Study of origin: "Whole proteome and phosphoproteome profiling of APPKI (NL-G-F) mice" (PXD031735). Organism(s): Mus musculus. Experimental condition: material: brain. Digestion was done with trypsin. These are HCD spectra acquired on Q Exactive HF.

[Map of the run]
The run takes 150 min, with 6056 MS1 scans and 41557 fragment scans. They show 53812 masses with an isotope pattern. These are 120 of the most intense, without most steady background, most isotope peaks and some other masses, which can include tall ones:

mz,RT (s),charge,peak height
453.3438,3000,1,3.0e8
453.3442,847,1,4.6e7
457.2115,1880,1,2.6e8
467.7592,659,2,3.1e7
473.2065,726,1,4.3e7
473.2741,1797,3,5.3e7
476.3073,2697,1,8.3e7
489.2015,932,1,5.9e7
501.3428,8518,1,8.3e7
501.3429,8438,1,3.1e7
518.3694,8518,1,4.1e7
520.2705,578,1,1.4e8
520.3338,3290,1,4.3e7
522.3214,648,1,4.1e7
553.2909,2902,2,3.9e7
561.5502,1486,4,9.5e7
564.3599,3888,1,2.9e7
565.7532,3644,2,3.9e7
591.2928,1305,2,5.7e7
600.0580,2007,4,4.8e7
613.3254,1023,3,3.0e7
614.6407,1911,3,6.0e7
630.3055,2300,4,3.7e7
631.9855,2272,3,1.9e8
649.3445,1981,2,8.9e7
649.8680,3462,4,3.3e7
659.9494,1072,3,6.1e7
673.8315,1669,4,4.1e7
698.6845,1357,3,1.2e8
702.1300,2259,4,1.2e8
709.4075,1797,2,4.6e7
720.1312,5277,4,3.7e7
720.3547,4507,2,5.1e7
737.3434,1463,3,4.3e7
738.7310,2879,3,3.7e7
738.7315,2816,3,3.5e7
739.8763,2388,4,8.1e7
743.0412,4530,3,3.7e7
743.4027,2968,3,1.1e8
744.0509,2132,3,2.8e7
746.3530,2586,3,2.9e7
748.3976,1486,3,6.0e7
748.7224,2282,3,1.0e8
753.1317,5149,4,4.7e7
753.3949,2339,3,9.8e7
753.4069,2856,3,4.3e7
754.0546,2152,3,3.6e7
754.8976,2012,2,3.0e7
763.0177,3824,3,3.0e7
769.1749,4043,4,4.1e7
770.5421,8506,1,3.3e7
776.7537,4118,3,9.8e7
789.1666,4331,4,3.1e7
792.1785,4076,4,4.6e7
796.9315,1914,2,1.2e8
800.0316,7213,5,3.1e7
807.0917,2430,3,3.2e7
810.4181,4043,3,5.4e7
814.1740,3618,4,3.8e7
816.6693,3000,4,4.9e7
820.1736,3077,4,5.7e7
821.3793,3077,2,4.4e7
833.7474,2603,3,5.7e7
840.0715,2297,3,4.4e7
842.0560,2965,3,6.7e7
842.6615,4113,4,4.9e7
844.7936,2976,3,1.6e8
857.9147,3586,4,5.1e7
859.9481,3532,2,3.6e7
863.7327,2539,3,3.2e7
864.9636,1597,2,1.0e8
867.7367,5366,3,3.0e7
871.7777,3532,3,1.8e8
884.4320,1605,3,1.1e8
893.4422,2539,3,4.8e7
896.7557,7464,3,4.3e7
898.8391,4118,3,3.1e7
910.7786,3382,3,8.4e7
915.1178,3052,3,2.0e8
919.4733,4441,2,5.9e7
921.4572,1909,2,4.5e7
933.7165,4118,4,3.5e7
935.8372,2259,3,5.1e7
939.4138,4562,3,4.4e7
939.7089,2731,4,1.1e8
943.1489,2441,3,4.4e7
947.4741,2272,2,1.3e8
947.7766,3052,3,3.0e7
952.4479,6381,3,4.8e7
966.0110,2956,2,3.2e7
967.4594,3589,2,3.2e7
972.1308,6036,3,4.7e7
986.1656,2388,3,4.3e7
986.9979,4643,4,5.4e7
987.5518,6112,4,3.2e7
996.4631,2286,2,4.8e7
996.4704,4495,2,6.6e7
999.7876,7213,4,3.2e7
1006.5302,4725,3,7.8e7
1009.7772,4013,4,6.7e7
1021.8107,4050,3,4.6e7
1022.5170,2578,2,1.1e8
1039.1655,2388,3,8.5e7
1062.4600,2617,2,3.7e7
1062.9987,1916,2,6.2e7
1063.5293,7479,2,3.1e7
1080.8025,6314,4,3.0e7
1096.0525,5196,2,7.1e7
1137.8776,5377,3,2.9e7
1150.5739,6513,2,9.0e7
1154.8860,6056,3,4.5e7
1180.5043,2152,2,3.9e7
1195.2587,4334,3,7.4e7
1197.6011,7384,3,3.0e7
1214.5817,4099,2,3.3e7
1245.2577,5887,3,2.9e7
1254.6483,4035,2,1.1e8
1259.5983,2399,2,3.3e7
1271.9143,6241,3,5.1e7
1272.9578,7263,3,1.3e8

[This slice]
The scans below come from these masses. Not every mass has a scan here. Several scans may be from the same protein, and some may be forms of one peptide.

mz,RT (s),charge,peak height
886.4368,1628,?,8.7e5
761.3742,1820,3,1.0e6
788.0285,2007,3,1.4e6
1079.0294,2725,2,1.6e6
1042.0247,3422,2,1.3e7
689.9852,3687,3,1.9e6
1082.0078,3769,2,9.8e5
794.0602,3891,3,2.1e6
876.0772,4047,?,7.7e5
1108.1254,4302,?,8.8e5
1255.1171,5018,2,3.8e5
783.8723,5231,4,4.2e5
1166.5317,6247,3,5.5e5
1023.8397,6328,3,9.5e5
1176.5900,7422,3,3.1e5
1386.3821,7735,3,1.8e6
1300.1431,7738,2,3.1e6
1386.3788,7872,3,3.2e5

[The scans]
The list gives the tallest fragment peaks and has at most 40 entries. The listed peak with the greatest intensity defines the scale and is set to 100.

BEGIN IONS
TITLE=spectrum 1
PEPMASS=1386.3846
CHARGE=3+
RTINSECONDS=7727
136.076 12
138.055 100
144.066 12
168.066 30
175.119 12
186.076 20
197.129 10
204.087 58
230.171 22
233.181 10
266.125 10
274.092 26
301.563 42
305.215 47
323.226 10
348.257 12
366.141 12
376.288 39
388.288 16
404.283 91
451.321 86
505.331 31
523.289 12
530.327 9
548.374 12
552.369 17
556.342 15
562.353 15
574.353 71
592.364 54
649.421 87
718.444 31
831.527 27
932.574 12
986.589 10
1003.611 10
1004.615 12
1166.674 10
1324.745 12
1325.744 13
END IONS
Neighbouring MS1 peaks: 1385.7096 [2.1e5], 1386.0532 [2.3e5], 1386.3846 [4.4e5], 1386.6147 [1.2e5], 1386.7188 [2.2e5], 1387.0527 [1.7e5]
Peaks accounted for: 136.076 = immonium Y; 266.125 = int HQ; 305.215 = whole tag; 376.288 = a1; 404.283 = b1; 451.321 = y1; 505.331 = b2; 523.289 = int PPTVQ; 552.369 = y2; 574.353 = b3-H2O; 592.364 = b3; 649.421 = y3; 718.444 = y4-H3PO4; 831.527 = y5-H3PO4; 932.574 = y6-H3PO4; 986.589 = b7; 1003.611 = y7-H3PO4; 1004.615 = y7-H3PO4 13C; 1166.674 = y8-H3PO4; 1324.745 = y10-H3PO4; 1325.744 = y10-H3PO4 13C
Candidate sequences:
  (+304.21)-VTSPPTVQSTISSS(+79.97)PIHQLSSTIGTYATLS(+79.97)PTK(+304.21) at M+2: 25%
  (+304.21)-VTSPPTVQS(+79.97)TISSSPIHQLSSTIGTYATLS(+79.97)PTK(+304.21) at M+2: 15%
  (+304.21)-VTSPPTVQSTISSSPIHQLS(+79.97)STIGTYATLS(+79.97)PTK(+304.21) at M+2: 10%
  (+304.21)-VTSPPTVQSTISSSPIHQLSS(+79.97)TIGTYATLS(+79.97)PTK(+304.21) at M+2: 10%
The fragments leave the site open.

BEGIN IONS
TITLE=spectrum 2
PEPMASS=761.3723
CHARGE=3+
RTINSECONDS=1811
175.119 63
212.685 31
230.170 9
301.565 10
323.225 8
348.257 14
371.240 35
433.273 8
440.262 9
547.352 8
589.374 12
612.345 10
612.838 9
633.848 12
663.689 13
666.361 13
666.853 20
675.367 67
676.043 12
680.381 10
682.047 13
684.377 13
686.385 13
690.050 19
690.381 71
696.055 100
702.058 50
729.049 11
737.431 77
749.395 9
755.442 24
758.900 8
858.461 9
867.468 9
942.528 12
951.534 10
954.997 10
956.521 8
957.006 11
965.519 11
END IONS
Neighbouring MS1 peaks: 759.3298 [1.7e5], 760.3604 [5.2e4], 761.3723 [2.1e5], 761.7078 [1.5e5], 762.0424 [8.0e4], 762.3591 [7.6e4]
Peaks accounted for: 175.119 = y1; 371.240 = y3; 433.273 = b1; 440.262 = y4-H3PO4; 589.374 = b2; 633.848 = b8(2+); 675.367 = b9-H3PO4(2+); 737.431 = y7-H3PO4
Candidate sequences:
  (+304.21)-QRPYSSSRT(+79.97)PSIS(+79.97)PVR: 75%

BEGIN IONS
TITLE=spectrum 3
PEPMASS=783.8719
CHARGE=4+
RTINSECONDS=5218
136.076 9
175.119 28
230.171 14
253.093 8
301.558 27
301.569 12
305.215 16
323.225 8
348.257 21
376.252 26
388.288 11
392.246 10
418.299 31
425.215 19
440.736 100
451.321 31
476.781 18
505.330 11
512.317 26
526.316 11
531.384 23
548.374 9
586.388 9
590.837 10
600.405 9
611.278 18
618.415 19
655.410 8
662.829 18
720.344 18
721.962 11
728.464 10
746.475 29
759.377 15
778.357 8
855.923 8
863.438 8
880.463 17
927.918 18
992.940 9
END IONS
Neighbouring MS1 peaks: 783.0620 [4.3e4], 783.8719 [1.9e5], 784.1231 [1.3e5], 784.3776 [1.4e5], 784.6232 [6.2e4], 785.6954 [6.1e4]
Peaks accounted for: 136.076 = immonium Y; 175.119 = y1; 253.093 = int HD; 305.215 = whole tag; 418.299 = b1; 425.215 = y3; 440.736 = y7(2+); 476.781 = b6-H3PO4(2+); 526.316 = b7-H3PO4(2+); 531.384 = b2; 590.837 = b8-H3PO4(2+); 600.405 = b3-H2O; 611.278 = y5; 618.415 = b3; 662.829 = y11(2+); 720.344 = y12(2+); 728.464 = b4-H2O; 746.475 = b4; 759.377 = precursor-H3PO4(4+); 855.923 = b12-H3PO4(2+); 863.438 = y7-NH3; 880.463 = y7; 927.918 = y15(2+)
Candidate sequences:
  (+304.21)-LLSQHS(+79.97)VEYHDDELSDLRGESYR: 95%

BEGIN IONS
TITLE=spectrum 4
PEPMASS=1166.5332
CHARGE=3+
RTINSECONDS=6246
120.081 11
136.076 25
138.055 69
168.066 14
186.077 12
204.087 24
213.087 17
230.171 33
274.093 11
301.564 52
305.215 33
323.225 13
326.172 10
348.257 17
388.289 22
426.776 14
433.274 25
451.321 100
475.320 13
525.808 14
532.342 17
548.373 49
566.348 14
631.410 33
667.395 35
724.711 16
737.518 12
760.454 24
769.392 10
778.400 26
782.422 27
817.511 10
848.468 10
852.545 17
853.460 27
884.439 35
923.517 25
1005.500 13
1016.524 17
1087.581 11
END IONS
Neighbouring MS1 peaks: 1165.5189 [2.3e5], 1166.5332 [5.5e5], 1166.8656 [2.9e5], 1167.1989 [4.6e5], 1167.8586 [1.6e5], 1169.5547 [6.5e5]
Peaks accounted for: 120.081 = immonium F; 136.076 = immonium Y; 305.215 = whole tag; 326.172 = int PDL; 426.776 = b2(2+); 451.321 = y1; 525.808 = b4-H3PO4(2+); 566.348 = y2; 667.395 = y3; 737.518 = b1; 782.422 = y4; 852.545 = b2; 853.460 = y5; 1016.524 = y6
Candidate sequences:
  (+304.21)-K(+304.21)DS(+79.97)EGYSES(+79.97)PDLEFEYADTDK(+304.21): 55%
  (+304.21)-K(+304.21)DS(+79.97)EGYS(+79.97)ESPDLEFEYADTDK(+304.21): 15%
  (+304.21)-K(+304.21)DSEGY(+79.97)SES(+79.97)PDLEFEYADTDK(+304.21): 5%
  (+304.21)-K(+304.21)DSEGYS(+79.97)ES(+79.97)PDLEFEYADTDK(+304.21): 5%
The fragments leave the site open.

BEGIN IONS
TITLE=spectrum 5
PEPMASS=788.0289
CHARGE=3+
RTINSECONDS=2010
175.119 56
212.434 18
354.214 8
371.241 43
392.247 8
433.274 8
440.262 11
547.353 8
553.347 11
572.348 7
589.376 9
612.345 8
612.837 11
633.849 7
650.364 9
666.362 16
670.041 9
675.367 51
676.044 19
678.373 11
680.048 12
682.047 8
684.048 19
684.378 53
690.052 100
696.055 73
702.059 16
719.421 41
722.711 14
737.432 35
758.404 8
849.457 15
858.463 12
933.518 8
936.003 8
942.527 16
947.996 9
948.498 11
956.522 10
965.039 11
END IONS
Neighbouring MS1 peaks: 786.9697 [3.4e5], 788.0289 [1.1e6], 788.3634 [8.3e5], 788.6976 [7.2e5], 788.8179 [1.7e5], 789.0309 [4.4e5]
Peaks accounted for: 175.119 = y1; 354.214 = y3-NH3; 371.241 = y3; 433.274 = b1; 440.262 = y4-H3PO4; 553.347 = y5-H3PO4; 572.348 = b2-NH3; 589.376 = b2; 737.432 = y7-H3PO4
Candidate sequences:
  (+304.21)-QRPYS(+79.97)SSRT(+79.97)PSIS(+79.97)PVR: 15%
  (+304.21)-QRPYSSSRT(+79.97)PS(+79.97)IS(+79.97)PVR: 15%
  (+304.21)-QRPYSS(+79.97)SRT(+79.97)PSIS(+79.97)PVR: 10%
  (+304.21)-QRPYSSS(+79.97)RT(+79.97)PSIS(+79.97)PVR: 10%
The fragments leave the site open.

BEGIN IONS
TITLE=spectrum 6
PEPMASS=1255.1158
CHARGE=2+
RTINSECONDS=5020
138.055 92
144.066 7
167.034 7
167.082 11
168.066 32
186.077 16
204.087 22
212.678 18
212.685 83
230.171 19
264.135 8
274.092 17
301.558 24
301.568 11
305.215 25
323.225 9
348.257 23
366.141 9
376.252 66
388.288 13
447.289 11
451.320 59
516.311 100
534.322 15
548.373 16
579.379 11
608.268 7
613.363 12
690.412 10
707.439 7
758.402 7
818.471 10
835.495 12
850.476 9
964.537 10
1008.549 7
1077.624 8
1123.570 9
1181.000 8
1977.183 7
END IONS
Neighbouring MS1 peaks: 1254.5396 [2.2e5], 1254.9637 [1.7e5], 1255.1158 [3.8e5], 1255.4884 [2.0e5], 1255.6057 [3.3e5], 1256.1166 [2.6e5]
Peaks accounted for: 305.215 = whole tag; 348.257 = a1; 376.252 = b1; 447.289 = b2; 451.320 = y1; 516.311 = b3-H2O; 534.322 = b3; 579.379 = y2; 613.363 = b4-H2O; 690.412 = y3-NH3; 707.439 = y3; 818.471 = y4-NH3; 835.495 = y4; 964.537 = y5; 1077.624 = y6
Candidate sequences:
  (+304.21)-AASPPAS(+79.97)AS(+79.97)DLIEQQQK(+304.21): 35%
  (+304.21)-AAS(+79.97)PPASAS(+79.97)DLIEQQQK(+304.21): 35%
  (+304.21)-AAS(+79.97)PPAS(+79.97)ASDLIEQQQK(+304.21): 25%
The fragments leave the site open.

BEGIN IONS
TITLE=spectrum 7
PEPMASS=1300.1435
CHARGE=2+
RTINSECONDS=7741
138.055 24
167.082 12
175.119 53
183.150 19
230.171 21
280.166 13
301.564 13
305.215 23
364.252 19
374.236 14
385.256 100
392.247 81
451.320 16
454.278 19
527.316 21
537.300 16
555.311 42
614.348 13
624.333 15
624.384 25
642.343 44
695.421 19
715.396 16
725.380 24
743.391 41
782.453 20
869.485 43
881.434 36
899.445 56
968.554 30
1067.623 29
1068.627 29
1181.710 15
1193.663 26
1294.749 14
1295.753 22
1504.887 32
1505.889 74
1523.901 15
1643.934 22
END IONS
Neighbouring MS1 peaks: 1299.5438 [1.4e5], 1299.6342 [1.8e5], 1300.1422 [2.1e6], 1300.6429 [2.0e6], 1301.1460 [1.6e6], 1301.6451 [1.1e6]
Peaks accounted for: 175.119 = y1; 305.215 = whole tag; 364.252 = a1; 385.256 = y3; 392.247 = b1; 454.278 = y4-H3PO4; 527.316 = a2; 537.300 = b2-H2O; 555.311 = b2; 614.348 = a3; 624.333 = b3-H2O; 624.384 = y6-H3PO4; 642.343 = b3; 695.421 = y7-H3PO4; 715.396 = a4; 725.380 = b4-H2O; 743.391 = b4; 782.453 = y8-H3PO4; 869.485 = y9-H3PO4; 899.445 = b6-H3PO4; 968.554 = y10-H3PO4; 1067.623 = y11-H3PO4; 1068.627 = y11-H3PO4 13C; 1294.749 = y13-H3PO4; 1295.753 = y13-H3PO4 13C; 1504.887 = y15-H3PO4
Candidate sequences:
  (+304.21)-SYSTSS(+79.97)PINIVVSSAGLS(+79.97)PIR: 80%
  (+304.21)-SYSTS(+79.97)SPINIVVSSAGLS(+79.97)PIR: 15%
The fragments leave the site open.

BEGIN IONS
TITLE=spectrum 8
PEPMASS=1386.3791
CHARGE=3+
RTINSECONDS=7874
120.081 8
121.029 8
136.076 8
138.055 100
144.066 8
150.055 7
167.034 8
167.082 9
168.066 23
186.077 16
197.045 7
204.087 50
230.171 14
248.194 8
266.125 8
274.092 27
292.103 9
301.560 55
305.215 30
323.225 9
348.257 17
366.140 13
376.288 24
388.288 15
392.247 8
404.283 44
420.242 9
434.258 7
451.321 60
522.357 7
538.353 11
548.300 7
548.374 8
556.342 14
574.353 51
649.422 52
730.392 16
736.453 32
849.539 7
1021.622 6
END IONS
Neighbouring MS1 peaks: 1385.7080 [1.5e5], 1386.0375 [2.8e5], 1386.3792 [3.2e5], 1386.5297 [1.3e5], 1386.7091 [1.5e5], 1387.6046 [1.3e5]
Peaks accounted for: nothing assigned
Candidate sequences: none found

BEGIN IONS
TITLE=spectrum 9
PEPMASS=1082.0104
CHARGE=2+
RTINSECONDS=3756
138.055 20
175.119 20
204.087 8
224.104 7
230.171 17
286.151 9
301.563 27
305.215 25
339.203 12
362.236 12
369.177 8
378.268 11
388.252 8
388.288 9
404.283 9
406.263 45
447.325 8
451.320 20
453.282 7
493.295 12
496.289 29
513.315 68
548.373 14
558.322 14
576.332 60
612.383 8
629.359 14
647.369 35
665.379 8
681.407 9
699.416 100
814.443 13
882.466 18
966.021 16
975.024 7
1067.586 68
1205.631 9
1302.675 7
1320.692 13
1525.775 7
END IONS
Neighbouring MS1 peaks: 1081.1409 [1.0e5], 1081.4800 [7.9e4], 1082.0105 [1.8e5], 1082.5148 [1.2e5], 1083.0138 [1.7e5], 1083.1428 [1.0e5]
Peaks accounted for: 175.119 = y1; 286.151 = y2-NH3; 305.215 = whole tag; 339.203 = int PLQ; 369.177 = int PGVD; 378.268 = a1; 406.263 = b1; 493.295 = b2; 496.289 = y4-NH3; 513.315 = y4; 576.332 = b3-H3PO4; 612.383 = y5; 647.369 = b4-H3PO4; 681.407 = y6-H2O; 699.416 = y6; 814.443 = y7; 1067.586 = y10; 1320.692 = y13-H3PO4
Candidate sequences:
  (+304.21)-TST(+79.97)APSS(+79.97)PGVDSVPLQR: 75%
  (+304.21)-TSTAPS(+79.97)S(+79.97)PGVDSVPLQR: 15%
  (+304.21)-TST(+79.97)APS(+79.97)SPGVDSVPLQR: 10%
The fragments leave the site open.

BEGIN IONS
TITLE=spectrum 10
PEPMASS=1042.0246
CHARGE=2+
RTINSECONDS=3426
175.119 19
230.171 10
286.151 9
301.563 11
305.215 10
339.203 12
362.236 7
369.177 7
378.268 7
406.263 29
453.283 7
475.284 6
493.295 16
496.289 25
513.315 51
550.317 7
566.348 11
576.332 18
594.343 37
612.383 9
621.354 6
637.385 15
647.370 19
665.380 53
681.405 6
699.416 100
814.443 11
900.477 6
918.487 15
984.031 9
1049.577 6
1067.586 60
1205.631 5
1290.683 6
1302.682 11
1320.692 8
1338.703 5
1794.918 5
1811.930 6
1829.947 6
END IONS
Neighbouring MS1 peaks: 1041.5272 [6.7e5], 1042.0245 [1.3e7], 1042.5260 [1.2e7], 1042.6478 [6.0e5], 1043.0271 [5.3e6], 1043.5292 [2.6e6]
Peaks accounted for: 175.119 = y1; 286.151 = y2-NH3; 305.215 = whole tag; 339.203 = int PLQ; 369.177 = int PGVD; 378.268 = a1; 406.263 = b1; 475.284 = b2-H2O; 493.295 = b2; 496.289 = y4-NH3; 513.315 = y4; 566.348 = a3; 576.332 = b3-H2O; 594.343 = b3; 612.383 = y5; 637.385 = a4; 647.370 = b4-H2O; 665.380 = b4; 681.405 = y6-H2O; 699.416 = y6; 814.443 = y7; 918.487 = b7-H3PO4; 1049.577 = y10-H2O; 1067.586 = y10; 1320.692 = y13-H3PO4
Candidate sequences:
  (+304.21)-TSTAPSS(+79.97)PGVDSVPLQR: 85%
  (+304.21)-TSTAPS(+79.97)SPGVDSVPLQR: 10%
The fragments leave the site open.

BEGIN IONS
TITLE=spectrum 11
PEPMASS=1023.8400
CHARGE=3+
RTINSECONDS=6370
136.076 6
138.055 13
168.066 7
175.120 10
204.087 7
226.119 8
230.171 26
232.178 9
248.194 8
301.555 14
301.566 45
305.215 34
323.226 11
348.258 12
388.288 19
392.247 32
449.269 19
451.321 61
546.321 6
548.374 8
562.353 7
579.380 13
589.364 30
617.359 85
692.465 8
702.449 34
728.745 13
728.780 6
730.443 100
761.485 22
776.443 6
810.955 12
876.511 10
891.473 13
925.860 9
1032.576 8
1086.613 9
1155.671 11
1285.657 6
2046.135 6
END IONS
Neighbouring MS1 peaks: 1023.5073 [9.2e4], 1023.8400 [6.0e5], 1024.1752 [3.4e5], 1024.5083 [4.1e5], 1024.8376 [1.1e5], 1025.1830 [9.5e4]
Peaks accounted for: 226.119 = int GPA; 305.215 = whole tag; 392.247 = b1; 449.269 = b2; 451.321 = y1; 546.321 = b3; 562.353 = y2-NH3; 579.380 = y2; 589.364 = a4; 617.359 = b4; 692.465 = y3; 702.449 = a5; 730.443 = b5; 761.485 = y4-H3PO4; 776.443 = b13(2+); 810.955 = b14-H3PO4(2+); 876.511 = y5-H3PO4
Candidate sequences:
  (+304.21)-SGPALPPEGTLARS(+79.97)PS(+79.97)IDS(+79.97)IQK(+304.21): 90%

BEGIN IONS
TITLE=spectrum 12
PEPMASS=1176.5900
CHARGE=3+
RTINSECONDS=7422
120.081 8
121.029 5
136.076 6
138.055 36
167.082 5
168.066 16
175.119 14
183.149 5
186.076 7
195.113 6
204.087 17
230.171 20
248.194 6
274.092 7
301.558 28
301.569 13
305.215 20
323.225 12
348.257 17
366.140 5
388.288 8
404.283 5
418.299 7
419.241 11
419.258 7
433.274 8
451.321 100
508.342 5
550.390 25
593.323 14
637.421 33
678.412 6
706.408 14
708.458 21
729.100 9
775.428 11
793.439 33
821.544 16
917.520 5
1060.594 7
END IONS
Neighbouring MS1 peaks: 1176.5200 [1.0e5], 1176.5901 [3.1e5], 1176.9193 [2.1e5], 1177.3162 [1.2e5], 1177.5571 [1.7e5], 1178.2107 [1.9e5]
Peaks accounted for: 305.215 = whole tag; 419.258 = b1; 451.321 = y1; 550.390 = y2; 593.323 = b3; 637.421 = y3; 678.412 = a4; 706.408 = b4; 708.458 = y4; 775.428 = b5-H2O; 793.439 = b5; 821.544 = y5; 1060.594 = b8
Candidate sequences:
  (+304.21)-NSSLSPGLNT(+79.97)SNGDGSETETTSAILASVK(+304.21) at M+2: 15%
  (+304.21)-NSSLSPGLNTS(+79.97)NGDGSETETTSAILASVK(+304.21) at M+2: 15%
  (+304.21)-NSSLSPGLNTSNGDGSETETTS(+79.97)AILASVK(+304.21) at M+2: 15%
  (+304.21)-NSSLSPGLNTSNGDGS(+79.97)ETETTSAILASVK(+304.21) at M+2: 10%
The fragments leave the site open.

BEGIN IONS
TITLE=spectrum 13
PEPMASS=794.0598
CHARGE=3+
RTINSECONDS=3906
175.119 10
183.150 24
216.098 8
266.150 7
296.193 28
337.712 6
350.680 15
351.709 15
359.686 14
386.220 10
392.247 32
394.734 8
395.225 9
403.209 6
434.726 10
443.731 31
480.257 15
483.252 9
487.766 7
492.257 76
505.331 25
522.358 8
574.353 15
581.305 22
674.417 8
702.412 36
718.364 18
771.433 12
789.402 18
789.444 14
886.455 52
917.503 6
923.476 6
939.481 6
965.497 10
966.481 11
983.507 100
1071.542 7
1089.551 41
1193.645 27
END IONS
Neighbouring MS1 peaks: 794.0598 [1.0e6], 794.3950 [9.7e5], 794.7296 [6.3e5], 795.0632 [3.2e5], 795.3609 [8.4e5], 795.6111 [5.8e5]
Peaks accounted for: 175.119 = y1; 216.098 = int QS; 266.150 = int PPA; 350.680 = y6-H2O(2+); 359.686 = y6(2+); 392.247 = b1; 403.209 = int PPAH; 434.726 = y8-H2O(2+); 443.731 = y8(2+); 480.257 = y4; 483.252 = y9-H2O(2+); 492.257 = y9(2+); 505.331 = b2; 574.353 = b3-H3PO4; 581.305 = y5; 702.412 = b4-H3PO4; 718.364 = y6; 789.402 = y7; 789.444 = b5-H3PO4; 886.455 = y8; 917.503 = b6-H3PO4; 965.497 = y9-H2O; 966.481 = y9-NH3; 983.507 = y9; 1089.551 = b8-H3PO4; 1193.645 = y11
Candidate sequences:
  (+304.21)-SLS(+79.97)QSQGDPLPPAHTGTFR: 90%
  (+304.21)-SLSQS(+79.97)QGDPLPPAHTGTFR: 5%
The fragments leave the site open.

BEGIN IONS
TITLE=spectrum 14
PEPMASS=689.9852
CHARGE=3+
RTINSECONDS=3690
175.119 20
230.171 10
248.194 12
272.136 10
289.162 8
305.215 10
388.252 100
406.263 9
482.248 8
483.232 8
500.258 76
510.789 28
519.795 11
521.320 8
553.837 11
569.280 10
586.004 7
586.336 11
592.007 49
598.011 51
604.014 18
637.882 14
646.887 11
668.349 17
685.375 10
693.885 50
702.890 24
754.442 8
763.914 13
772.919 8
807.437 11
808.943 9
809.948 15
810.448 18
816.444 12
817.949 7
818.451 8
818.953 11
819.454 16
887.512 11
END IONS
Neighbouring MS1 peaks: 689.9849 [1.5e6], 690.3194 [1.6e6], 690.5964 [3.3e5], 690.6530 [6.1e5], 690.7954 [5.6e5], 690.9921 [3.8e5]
Peaks accounted for: 175.119 = y1; 272.136 = y2-NH3; 289.162 = y2; 305.215 = whole tag; 406.263 = b1; 482.248 = y4-H2O; 483.232 = y4-NH3; 500.258 = y4; 510.789 = y9-H3PO4(2+); 569.280 = y5-H3PO4; 668.349 = y6-H3PO4
Candidate sequences:
  (+304.21)-TPS(+79.97)IS(+79.97)PVRVS(+79.97)PNNR: 40%
  (+304.21)-T(+79.97)PSIS(+79.97)PVRVS(+79.97)PNNR: 35%
  (+304.21)-T(+79.97)PS(+79.97)ISPVRVS(+79.97)PNNR: 10%
The fragments leave the site open.

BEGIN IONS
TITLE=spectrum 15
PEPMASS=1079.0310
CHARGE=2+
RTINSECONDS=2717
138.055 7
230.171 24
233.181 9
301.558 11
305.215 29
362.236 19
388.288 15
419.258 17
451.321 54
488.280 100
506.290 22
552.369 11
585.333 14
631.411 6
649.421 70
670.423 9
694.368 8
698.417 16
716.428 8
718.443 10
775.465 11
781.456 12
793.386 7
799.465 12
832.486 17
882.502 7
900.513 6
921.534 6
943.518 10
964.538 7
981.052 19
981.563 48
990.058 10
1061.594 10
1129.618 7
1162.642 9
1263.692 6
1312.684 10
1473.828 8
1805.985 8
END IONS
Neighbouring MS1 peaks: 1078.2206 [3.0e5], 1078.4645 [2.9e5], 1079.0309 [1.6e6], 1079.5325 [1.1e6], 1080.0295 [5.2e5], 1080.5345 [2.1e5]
Peaks accounted for: 305.215 = whole tag; 362.236 = b1; 419.258 = b2; 451.321 = y1; 488.280 = b3-H3PO4; 552.369 = y2; 585.333 = b4-H3PO4; 631.411 = y3-H2O; 649.421 = y3; 698.417 = b5-H3PO4; 718.443 = y4-H3PO4; 775.465 = y5-H3PO4; 799.465 = b6-H3PO4; 832.486 = y6-H3PO4; 900.513 = b7-H3PO4; 1061.594 = y8-H3PO4; 1129.618 = b9-H3PO4; 1162.642 = y9-H3PO4; 1263.692 = y10-H3PO4; 1473.828 = y12-H3PO4
Candidate sequences:
  (+304.21)-GGS(+79.97)PLTTTQGGS(+79.97)PTK(+304.21): 95%

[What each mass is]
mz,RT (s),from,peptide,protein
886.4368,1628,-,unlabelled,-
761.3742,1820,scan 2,(+304.21)-QRPYSSSRT(+79.97)PSIS(+79.97)PVR (uncertain),"Ctnnd2, if the peptide is right"
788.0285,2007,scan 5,(+304.21)-QRPYS(+79.97)SSRT(+79.97)PSIS(+79.97)PVR (only a guess),"Ctnnd2, if the peptide is right"
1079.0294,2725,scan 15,(+304.21)-GGS(+79.97)PLTTTQGGS(+79.97)PTK(+304.21),Ctnnd2
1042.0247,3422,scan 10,(+304.21)-TSTAPSS(+79.97)PGVDSVPLQR (site uncertain),Ctnnd2
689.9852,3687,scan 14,(+304.21)-TPS(+79.97)IS(+79.97)PVRVS(+79.97)PNNR (site uncertain),Ctnnd2
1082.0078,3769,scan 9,(+304.21)-TST(+79.97)APSS(+79.97)PGVDSVPLQR (site uncertain),Ctnnd2
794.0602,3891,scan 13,(+304.21)-SLS(+79.97)QSQGDPLPPAHTGTFR (site uncertain),Ctnnd2
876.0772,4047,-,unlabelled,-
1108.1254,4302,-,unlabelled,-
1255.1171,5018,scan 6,(+304.21)-AASPPAS(+79.97)AS(+79.97)DLIEQQQK(+304.21) (site uncertain),Strip1
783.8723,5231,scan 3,(+304.21)-LLSQHS(+79.97)VEYHDDELSDLRGESYR,Ank3
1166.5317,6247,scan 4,(+304.21)-K(+304.21)DS(+79.97)EGYSES(+79.97)PDLEFEYADTDK(+304.21) (uncertain),"Strip1, if the peptide is right"
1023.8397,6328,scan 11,(+304.21)-SGPALPPEGTLARS(+79.97)PS(+79.97)IDS(+79.97)IQK(+304.21),Ctnnd2
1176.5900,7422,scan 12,(+304.21)-NSSLSPGLNT(+79.97)SNGDGSETETTSAILASVK(+304.21) at M+2 (only a guess),"Ctnnd2, if the peptide is right"
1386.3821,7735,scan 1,(+304.21)-VTSPPTVQSTISSS(+79.97)PIHQLSSTIGTYATLS(+79.97)PTK(+304.21) at M+2 (only a guess),"Ctnnd2, if the peptide is right"
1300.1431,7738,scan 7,(+304.21)-SYSTSS(+79.97)PINIVVSSAGLS(+79.97)PIR (site uncertain),Ctnnd2
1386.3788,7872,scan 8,unlabelled,-

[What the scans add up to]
- Scans 7, 9, 10, 11, 13, 14 and 15: 6 peptides of Catenin delta-2 (Ctnnd2, O35927). These scans cover residues 262-276, 307-327, 433-468, 516-537 and 1078-1091 of its 1247 residues. Scans 1, 2, 5 and 12 may belong here too.